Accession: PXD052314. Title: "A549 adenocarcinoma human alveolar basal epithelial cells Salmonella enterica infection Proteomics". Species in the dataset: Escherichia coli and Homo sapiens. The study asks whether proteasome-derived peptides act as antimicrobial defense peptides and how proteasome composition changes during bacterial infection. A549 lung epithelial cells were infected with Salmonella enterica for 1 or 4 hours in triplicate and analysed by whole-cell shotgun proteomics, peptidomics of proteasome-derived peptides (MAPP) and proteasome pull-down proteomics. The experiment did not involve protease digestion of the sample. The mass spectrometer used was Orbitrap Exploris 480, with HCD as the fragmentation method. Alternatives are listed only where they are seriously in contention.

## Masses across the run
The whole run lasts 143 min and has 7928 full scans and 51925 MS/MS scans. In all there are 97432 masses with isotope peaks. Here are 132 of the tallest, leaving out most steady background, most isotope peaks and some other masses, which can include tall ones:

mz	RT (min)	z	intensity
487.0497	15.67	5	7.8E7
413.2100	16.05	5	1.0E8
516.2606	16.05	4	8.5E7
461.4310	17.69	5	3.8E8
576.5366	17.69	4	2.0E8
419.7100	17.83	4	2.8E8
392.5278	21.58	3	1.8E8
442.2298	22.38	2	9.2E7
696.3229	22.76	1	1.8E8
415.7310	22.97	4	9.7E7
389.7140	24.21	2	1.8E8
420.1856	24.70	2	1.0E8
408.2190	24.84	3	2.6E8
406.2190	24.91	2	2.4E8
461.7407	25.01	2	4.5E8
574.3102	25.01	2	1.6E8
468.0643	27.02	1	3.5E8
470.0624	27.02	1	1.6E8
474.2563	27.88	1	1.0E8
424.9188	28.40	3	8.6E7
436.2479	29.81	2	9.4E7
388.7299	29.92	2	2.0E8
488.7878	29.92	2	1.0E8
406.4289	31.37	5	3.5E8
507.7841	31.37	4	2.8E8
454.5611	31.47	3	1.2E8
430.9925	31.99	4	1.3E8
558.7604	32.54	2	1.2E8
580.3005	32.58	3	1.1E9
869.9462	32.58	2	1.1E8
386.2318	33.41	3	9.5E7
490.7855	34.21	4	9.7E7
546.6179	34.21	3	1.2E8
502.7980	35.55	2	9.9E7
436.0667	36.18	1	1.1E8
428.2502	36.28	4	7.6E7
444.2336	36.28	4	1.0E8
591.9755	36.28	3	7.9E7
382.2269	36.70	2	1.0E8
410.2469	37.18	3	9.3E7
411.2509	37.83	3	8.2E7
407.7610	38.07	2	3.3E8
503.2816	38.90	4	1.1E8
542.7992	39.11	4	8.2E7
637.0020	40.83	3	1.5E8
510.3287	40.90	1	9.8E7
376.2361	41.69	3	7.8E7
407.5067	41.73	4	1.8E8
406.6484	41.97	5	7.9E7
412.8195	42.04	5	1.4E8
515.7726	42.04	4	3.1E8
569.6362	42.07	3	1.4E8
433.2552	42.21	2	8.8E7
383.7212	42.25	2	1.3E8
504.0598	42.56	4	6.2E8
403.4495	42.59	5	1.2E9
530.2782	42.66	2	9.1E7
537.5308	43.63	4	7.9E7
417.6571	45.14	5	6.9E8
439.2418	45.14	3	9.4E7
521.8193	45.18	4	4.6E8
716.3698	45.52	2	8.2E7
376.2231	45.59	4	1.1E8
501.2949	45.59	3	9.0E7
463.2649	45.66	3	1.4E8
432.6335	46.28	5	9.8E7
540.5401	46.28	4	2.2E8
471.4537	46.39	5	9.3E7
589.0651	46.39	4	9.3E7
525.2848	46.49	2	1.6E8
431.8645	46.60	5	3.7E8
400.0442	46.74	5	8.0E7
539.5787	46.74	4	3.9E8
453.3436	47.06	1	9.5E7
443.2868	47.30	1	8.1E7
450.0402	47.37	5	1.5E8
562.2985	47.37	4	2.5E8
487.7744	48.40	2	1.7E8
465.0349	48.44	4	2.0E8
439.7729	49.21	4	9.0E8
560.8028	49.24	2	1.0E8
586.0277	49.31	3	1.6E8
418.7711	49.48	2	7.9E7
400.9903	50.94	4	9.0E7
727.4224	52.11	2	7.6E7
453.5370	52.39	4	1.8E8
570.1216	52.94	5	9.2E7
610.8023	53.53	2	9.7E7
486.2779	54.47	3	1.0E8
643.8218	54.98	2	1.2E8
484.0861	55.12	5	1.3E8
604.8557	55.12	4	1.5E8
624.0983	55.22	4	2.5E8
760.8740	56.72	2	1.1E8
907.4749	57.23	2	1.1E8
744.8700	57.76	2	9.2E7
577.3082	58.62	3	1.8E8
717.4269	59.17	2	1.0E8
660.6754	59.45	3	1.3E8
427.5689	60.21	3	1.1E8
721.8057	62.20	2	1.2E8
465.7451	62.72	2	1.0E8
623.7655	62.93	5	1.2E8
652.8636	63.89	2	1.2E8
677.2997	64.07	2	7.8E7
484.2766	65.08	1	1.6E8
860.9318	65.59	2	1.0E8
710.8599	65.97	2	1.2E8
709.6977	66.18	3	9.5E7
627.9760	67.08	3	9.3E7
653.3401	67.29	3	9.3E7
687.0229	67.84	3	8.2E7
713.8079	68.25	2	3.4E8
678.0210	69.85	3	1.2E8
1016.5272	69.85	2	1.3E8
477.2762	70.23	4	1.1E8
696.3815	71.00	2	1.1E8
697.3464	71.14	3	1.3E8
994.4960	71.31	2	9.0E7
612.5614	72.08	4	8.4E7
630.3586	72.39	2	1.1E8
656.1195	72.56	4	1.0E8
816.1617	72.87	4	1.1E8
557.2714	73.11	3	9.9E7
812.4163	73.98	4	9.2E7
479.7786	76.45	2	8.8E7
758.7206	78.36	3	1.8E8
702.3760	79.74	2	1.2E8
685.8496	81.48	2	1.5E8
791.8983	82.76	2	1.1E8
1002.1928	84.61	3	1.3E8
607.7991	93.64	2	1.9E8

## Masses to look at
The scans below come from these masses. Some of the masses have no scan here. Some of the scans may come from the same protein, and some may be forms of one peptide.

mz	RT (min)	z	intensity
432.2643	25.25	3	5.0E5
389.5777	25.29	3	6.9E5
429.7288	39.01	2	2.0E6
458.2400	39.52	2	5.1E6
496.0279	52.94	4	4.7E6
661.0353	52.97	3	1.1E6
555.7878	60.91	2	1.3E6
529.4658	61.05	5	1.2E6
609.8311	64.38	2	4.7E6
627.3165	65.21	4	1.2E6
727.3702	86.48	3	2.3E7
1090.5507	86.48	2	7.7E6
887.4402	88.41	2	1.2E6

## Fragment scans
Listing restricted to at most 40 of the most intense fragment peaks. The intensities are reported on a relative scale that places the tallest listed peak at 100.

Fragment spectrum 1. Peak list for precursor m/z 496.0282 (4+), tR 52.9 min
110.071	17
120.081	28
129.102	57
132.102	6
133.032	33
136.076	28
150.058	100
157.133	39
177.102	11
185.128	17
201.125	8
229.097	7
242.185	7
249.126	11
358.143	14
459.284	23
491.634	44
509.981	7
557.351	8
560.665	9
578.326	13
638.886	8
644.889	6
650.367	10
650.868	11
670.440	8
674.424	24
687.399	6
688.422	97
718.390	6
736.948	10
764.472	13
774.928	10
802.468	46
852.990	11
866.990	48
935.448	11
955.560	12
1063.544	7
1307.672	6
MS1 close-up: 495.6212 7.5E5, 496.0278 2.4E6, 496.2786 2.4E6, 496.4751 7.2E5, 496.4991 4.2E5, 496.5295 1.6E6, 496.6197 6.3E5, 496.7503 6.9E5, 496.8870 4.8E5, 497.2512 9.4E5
Best hit: ALLKMLKHGRAGVPMEVM
Probability correct: 99%
Assignments: immonium H (110.07) | y1 (150.06) | a2 (157.13) | b2 (185.13) | internal-LK (242.19) | y2 (249.13) | internal-PME (358.14) | b13 3+ (459.28) | b14 3+ (491.63) | b5 (557.35) | b16 3+ (578.33) | b12 2+ (638.89) | b13 2+ (688.42) | b14 2+ (736.95) | b15 2+ (802.47) | b16 2+ (866.99)

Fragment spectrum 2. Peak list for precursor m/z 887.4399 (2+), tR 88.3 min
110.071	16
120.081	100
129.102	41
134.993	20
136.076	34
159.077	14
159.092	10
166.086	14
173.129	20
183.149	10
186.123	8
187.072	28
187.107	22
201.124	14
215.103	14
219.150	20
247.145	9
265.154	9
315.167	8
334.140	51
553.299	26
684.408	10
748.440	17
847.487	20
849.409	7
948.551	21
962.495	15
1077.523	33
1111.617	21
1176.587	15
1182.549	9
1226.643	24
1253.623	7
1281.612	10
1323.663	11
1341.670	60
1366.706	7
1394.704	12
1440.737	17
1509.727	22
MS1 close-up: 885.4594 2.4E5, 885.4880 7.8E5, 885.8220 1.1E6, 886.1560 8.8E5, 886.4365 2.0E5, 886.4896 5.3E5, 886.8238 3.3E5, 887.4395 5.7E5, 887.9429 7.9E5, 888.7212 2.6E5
Best hit: GEFVDDYTVRVIDVF
Probability correct: 99%
Assignments: immonium F (120.08) | immonium Y (136.08) | a2 (159.08) | y1 (166.09) | internal-TV-CO (173.13) | b2 (187.07) | internal-VD-CO (187.11) | internal-TV (201.12) | internal-VD (215.10) | y2-H2O (247.15) | y2 (265.15) | b3 (334.14) | y6 (748.44) | y8 (948.55) | y9 (1111.62) | b10 (1182.55) | y10 (1226.64) | a11 (1253.62) | b11 (1281.61) | y11-H2O (1323.66) | y11 (1341.67) | a12 (1366.71) | b12 (1394.70) | y12 (1440.74) | b13 (1509.73)

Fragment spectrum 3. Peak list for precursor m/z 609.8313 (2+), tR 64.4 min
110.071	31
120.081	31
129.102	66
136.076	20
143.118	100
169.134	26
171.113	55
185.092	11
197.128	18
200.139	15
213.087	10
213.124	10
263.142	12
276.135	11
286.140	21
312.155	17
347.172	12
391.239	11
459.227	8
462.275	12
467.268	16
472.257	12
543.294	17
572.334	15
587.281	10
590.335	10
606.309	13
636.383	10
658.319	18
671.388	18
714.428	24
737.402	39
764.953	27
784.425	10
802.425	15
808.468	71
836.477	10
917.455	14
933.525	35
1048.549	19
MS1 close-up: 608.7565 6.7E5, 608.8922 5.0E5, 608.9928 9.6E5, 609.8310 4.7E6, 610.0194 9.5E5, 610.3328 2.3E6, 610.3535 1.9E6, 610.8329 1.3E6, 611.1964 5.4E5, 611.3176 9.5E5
Best hit: AVDPVFQAKML
Probability correct: 99%
Assignments: immonium F (120.08) | a2 (143.12) | internal-PV-CO (169.13) | b2 (171.11) | internal-DP-CO (185.09) | internal-PV (197.13) | internal-AK (200.14) | internal-DP (213.09) | y2 (263.14) | internal-FQ (276.14) | b3 (286.14) | internal-VDP (312.16) | internal-FQA (347.17) | y3 (391.24) | internal-DPVF (459.23) | y4 (462.28) | y8 2+ (467.27) | internal-PVFQ (472.26) | internal-PVFQA (543.29) | y5 (590.34) | internal-PVFQAK (671.39) | y6 (737.40) | y7 (836.48) | y8 (933.53) | y9 (1048.55)

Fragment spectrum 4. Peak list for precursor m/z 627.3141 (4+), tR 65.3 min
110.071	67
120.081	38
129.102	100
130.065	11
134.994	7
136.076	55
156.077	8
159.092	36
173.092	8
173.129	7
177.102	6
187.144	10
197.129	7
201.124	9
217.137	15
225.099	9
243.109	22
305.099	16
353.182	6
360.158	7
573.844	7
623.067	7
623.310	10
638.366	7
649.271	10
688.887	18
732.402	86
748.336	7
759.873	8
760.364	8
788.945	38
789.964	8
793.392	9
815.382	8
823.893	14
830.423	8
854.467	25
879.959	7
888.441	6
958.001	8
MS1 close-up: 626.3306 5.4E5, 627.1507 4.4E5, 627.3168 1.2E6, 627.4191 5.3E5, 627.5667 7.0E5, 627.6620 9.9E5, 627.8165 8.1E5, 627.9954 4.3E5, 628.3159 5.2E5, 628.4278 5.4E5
Best hit: KMLDMLKQTGRPEMVVGWYHS
Probability correct: 90%
Assignments: immonium H (110.07) | immonium Y (136.08) | immonium W (159.09) | y2-H2O (225.10) | y2 (243.11) | internal-MLD (360.16) | precursor-NH3 4+ (623.07) | y5 (649.27) | y6 (748.34) | y13 2+ (759.87) | y20 3+ (793.39) | y14-NH3 2+ (815.38) | y14 2+ (823.89) | b14 2+ (830.42) | b15 2+ (879.96) | b17 2+ (958.00)

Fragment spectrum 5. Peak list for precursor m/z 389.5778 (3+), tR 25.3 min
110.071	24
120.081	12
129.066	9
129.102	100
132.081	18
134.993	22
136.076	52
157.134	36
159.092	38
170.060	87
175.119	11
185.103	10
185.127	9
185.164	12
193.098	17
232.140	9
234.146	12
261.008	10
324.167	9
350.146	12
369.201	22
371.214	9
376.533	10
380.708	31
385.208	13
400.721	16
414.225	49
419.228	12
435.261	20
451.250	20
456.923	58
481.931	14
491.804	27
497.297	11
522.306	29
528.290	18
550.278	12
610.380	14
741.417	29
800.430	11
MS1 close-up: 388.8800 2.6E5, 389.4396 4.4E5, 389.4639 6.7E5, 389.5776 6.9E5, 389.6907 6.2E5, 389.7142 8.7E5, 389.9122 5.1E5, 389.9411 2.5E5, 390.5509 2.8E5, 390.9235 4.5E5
Best hit: ALLKMLKHGR
Probability correct: 99%
Assignments: immonium H (110.07) | a2 (157.13) | y1 (175.12) | y3 2+ (185.10) | b2 (185.13) | y2 (232.14) | y3 (369.20) | y6 2+ (371.21) | y7 2+ (435.26) | y8 2+ (491.80) | y4 (497.30) | y5 (610.38) | y6 (741.42)

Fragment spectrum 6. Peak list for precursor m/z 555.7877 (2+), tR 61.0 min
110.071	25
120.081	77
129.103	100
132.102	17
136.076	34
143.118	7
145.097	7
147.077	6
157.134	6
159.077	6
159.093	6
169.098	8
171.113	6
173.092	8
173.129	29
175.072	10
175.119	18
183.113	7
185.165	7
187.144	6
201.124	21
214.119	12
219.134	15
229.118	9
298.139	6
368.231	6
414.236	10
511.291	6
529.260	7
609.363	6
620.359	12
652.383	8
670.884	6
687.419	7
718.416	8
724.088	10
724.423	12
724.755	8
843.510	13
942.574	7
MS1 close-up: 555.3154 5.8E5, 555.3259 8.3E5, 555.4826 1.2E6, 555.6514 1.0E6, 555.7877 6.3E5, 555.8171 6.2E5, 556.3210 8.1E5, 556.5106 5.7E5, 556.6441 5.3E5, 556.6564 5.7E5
Best hit: TAEQVYISSL
Probability correct: 90%
Assignments: y1 (132.10) | immonium Y (136.08) | a2 (145.10) | b2 (173.09) | y2-H2O (201.12) | y2 (219.13) | b5 (529.26)

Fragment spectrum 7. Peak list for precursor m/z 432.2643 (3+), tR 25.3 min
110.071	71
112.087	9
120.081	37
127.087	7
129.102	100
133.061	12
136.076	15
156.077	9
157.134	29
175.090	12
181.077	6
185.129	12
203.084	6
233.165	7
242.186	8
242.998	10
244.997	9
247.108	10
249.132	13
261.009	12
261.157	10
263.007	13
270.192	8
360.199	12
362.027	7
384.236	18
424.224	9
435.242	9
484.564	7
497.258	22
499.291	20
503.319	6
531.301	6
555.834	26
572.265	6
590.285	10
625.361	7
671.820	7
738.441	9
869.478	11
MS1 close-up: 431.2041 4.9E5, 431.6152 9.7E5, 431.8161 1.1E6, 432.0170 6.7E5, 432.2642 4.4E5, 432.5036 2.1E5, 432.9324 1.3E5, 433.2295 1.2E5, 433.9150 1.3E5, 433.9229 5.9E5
Against scan 5, this peptide measures about 128.06 Da heavier. The peaks in common include scan 5's b2. Moved by the same mass, divided by the ion's charge: scan 5's y2 to 360.20 (y4 here), y3 to 497.26 (y5 here), y3 2+ to 249.13 (y5 2+ here), y5 to 738.44 (y7 here), y6 to 869.48 (y8 here).
Best hit: ALLKMLKHGRAG
Probability correct: 99%
Assignments: immonium H (110.07) | immonium R-NH3 (112.09) | a2 (157.13) | b2 (185.13) | y5 2+ (249.13) | y4 (360.20) | y8 2+ (435.24) | y5 (497.26) | y9 2+ (499.29) | y10 2+ (555.83) | y7 (738.44) | y8 (869.48)

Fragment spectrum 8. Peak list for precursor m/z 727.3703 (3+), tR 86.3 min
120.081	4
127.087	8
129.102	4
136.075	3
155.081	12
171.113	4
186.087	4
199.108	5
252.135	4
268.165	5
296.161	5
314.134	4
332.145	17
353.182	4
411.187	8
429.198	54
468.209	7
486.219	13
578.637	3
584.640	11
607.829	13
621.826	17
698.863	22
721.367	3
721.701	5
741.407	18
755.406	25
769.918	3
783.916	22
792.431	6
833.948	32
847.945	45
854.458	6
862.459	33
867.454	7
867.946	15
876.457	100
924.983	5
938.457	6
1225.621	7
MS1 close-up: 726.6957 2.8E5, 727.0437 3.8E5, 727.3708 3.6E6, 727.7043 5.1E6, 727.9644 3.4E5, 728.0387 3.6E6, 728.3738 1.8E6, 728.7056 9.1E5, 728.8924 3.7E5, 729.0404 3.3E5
Best hit: [+42.0106]-MDRLLRLGGGMPGLGQGPPTD
Probability correct: 90%
Assignments: internal-PG-CO (127.09) | internal-PG (155.08) | internal-LG (171.11) | internal-GQ (186.09) | internal-PT (199.11) | internal-GPP (252.14) | internal-PGL (268.17) | internal-PPT (296.16) | y3-H2O (314.13) | y3 (332.15) | internal-GPPT (353.18) | y4-H2O (411.19) | y4 (429.20) | y5-H2O (468.21) | y5 (486.22) | b11 2+ (621.83) | b13 2+ (698.86) | precursor-H2O 3+ (721.37) | precursor-NH3 3+ (721.70) | b14 2+ (755.41) | b15 2+ (783.92) | b16 2+ (847.95) | b17-H2O 2+ (867.45) | b17-NH3 2+ (867.95) | b17 2+ (876.46) | b18 2+ (924.98) | y10 (938.46) | b11-NH3 (1225.62)

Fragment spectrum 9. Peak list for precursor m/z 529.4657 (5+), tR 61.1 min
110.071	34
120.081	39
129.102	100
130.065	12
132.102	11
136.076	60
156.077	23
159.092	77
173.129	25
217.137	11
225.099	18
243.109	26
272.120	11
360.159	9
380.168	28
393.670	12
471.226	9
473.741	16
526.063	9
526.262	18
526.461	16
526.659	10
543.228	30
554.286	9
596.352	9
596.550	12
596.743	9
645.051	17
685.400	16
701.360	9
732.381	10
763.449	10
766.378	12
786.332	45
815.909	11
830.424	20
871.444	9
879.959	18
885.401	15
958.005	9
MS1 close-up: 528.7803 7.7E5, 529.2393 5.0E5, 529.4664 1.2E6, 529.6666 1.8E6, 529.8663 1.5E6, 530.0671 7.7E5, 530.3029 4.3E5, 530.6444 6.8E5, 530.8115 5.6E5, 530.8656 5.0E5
Compared with scan 4, the neutral mass is about 137.06 Da heavier. Recurring here: that scan's b14 2+, b15 2+ and b17 2+. Moved by the same mass: that scan's y2 to 380.17 (y3 here), y5 to 786.33 (y6 here), y6 to 885.40 (y7 here).
Best hit: KMLDMLKQTGRPEMVVGWYHSH
Probability correct: 90%
Assignments: immonium H (110.07) | immonium Y (136.08) | y1 (156.08) | immonium W (159.09) | y2-H2O (225.10) | y2 (243.11) | y4 2+ (272.12) | internal-MLD (360.16) | y3 (380.17) | y6 2+ (393.67) | b4-NH3 (471.23) | precursor-NH3 5+ (526.06) | precursor-NH3 5+ iso1 (526.26) | precursor-NH3 5+ iso2 (526.46) | precursor-NH3 5+ iso3 (526.66) | y4 (543.23) | b6 (732.38) | y6 (786.33) | b14 2+ (830.42) | b15-NH3 2+ (871.44) | b15 2+ (879.96) | y7 (885.40) | b17 2+ (958.01)

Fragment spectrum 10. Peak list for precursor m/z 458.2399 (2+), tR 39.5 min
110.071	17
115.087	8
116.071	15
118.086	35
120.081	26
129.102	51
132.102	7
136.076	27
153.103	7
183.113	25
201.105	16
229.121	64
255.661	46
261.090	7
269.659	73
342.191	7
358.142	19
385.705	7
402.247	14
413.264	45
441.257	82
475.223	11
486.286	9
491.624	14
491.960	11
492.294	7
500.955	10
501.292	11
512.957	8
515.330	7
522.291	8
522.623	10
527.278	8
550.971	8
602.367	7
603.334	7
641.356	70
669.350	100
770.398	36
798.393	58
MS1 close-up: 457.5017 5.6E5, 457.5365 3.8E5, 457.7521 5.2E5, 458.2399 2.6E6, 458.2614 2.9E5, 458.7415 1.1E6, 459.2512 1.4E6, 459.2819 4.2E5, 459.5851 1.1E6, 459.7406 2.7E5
Best hit: GRAGVPMEV
Probability correct: 99%
Assignments: y1 (118.09) | y2-H2O (229.12) | internal-ME (261.09) | b6 2+ (269.66) | b4 (342.19) | internal-PME (358.14) | a5 (413.26) | b5 (441.26) | y4 (475.22) | a7 (641.36) | b7 (669.35) | a8 (770.40) | b8 (798.39)

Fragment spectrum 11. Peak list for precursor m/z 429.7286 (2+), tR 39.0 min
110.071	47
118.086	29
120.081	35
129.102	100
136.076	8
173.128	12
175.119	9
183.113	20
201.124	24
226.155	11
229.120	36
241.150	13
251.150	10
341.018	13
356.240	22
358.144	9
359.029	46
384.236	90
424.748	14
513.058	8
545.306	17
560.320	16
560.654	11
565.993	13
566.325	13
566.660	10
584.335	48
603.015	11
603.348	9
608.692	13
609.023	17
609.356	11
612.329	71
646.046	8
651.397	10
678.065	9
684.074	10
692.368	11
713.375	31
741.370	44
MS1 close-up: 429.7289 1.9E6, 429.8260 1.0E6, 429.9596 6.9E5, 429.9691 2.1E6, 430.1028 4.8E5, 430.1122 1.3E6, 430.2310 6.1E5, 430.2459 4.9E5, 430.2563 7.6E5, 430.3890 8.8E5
Relative to scan 10, this peptide measures about 57.02 Da lighter. Recurring here: that scan's y1. Shifted by that mass, divided by the ion's charge: scan 10's b5 to 384.24 (b4 here), b6 2+ to 241.15 (b5 2+ here), b7 to 612.33 (b6 here), b8 to 741.37 (b7 here).
Best hit: RAGVPMEV
Probability correct: 98%
Assignments: y1 (118.09) | y2-H2O (229.12) | b5 2+ (241.15) | a4 (356.24) | internal-PME (358.14) | b4 (384.24) | a6 (584.34) | b6 (612.33) | a7 (713.38) | b7 (741.37)

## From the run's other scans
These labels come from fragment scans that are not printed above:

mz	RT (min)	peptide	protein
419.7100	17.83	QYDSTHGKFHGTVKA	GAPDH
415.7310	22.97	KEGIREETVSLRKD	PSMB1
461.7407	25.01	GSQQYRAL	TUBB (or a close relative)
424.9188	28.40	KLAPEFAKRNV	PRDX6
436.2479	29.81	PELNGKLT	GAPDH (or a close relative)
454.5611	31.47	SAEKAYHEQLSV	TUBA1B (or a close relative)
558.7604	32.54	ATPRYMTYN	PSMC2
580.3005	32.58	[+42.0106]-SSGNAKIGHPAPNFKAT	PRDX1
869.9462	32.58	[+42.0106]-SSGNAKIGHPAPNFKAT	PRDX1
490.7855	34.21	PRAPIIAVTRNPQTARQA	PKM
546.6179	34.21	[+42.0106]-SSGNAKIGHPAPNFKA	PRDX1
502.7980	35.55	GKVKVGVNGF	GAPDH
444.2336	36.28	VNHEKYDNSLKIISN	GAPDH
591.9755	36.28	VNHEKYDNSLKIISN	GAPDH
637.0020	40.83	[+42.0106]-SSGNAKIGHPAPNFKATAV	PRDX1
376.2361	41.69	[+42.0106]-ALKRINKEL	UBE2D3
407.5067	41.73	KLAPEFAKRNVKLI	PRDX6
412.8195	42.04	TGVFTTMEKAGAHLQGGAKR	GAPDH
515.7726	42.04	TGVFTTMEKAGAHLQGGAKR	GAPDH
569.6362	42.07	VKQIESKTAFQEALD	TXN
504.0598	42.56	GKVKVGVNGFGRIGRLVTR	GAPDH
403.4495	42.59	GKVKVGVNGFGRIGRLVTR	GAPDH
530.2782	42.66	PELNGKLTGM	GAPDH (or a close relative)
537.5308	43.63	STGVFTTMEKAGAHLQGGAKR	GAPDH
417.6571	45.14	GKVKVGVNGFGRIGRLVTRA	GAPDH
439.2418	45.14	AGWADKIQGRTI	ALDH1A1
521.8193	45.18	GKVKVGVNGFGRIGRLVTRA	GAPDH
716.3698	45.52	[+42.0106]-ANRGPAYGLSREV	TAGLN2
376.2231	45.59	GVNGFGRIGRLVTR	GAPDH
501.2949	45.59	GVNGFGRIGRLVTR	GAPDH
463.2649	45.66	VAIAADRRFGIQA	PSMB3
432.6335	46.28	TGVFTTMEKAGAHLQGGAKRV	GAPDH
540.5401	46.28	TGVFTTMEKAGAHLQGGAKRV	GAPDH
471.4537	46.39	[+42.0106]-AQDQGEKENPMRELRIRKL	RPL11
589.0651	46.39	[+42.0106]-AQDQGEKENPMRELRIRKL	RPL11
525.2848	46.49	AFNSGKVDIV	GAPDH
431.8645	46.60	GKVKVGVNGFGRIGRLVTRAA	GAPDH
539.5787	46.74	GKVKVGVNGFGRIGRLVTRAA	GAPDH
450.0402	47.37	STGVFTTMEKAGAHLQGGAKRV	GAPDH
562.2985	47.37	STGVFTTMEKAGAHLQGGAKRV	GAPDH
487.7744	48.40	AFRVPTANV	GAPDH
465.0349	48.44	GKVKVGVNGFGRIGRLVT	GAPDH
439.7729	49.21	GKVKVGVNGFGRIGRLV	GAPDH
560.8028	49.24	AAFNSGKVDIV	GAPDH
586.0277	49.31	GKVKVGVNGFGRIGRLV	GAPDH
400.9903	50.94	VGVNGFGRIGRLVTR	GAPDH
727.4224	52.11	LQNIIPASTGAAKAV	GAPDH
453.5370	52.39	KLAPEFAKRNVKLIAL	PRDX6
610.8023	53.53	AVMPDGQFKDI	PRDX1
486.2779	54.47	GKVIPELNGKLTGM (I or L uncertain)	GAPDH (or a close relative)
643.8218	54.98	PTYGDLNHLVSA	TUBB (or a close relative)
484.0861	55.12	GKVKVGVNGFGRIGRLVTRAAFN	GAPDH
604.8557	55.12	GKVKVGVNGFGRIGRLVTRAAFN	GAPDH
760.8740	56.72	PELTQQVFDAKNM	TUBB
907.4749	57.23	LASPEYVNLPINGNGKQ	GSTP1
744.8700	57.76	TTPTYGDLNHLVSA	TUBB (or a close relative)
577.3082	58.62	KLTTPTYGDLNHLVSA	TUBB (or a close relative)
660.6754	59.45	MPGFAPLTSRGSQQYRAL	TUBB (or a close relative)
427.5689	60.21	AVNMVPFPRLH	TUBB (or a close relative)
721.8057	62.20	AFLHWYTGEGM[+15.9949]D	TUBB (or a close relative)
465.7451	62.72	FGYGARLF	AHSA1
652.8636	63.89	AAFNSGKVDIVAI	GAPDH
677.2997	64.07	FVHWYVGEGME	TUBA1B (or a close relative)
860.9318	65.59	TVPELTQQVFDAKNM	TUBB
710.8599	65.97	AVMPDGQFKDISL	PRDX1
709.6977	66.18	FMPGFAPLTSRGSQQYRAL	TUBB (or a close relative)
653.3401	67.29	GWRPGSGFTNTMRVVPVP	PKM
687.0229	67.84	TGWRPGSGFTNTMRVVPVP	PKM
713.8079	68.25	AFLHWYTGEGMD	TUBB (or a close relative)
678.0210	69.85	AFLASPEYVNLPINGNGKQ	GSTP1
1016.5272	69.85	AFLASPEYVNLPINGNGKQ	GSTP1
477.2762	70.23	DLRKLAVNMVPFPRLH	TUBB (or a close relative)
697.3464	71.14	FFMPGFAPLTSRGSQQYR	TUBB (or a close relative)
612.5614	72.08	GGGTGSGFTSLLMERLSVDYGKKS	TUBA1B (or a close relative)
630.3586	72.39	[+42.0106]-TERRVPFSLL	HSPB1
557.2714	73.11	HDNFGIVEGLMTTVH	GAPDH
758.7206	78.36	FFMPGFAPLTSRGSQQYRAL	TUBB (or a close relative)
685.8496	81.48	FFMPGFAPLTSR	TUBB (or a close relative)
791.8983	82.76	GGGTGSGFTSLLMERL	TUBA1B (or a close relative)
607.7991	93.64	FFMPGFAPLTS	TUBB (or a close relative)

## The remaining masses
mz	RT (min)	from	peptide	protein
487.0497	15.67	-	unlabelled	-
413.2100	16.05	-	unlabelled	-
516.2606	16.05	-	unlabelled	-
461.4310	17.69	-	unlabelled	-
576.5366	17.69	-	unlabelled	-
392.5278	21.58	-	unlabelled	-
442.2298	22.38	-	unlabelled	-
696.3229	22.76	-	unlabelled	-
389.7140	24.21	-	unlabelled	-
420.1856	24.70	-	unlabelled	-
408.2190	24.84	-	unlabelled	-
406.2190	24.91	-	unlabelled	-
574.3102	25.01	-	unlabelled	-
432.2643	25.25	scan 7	ALLKMLKHGRAG	PSMD14
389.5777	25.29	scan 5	ALLKMLKHGR	PSMD14
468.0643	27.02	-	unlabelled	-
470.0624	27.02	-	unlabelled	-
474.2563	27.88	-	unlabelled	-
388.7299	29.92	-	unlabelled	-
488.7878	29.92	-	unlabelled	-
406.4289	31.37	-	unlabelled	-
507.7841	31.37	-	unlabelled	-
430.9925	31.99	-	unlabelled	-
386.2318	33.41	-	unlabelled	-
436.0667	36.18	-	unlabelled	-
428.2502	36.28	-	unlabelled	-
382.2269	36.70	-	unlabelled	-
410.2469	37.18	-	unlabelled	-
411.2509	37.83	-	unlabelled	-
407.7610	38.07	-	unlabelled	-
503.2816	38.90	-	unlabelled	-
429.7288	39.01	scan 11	RAGVPMEV	PSMD14
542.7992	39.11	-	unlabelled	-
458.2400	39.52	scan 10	GRAGVPMEV	PSMD14
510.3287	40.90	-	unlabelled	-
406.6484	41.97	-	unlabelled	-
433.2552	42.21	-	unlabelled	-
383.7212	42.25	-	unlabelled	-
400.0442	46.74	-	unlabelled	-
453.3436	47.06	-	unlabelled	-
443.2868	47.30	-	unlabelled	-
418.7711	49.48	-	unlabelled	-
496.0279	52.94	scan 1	ALLKMLKHGRAGVPMEVM	PSMD14
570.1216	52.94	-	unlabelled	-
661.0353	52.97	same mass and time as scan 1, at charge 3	ALLKMLKHGRAGVPMEVM	PSMD14
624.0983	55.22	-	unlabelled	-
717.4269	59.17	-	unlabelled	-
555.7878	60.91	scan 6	TAEQVYISSL	PSMD14
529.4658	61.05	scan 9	KMLDMLKQTGRPEMVVGWYHSH	PSMD14
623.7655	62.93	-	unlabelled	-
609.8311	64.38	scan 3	AVDPVFQAKML	PSMD14
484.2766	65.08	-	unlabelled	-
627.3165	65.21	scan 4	KMLDMLKQTGRPEMVVGWYHS	PSMD14
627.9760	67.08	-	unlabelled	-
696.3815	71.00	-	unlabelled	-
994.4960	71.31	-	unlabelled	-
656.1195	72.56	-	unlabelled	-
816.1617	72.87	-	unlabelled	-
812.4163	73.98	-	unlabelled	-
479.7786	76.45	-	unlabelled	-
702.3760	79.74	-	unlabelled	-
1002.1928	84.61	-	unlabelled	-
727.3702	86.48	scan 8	[+42.0106]-MDRLLRLGGGMPGLGQGPPTD	PSMD14
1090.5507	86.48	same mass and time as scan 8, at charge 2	[+42.0106]-MDRLLRLGGGMPGLGQGPPTD	PSMD14
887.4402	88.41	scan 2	GEFVDDYTVRVIDVF	PSMD14

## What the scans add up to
- Scans 1, 2, 3, 4, 5, 6, 7, 8, 9, 10 and 11: 11 peptides of 26S proteasome non-ATPase regulatory subunit 14 (PSMD14, O00487). These scans cover residues 1-21, 27-54, 59-73 and 86-115 of its 310 residues.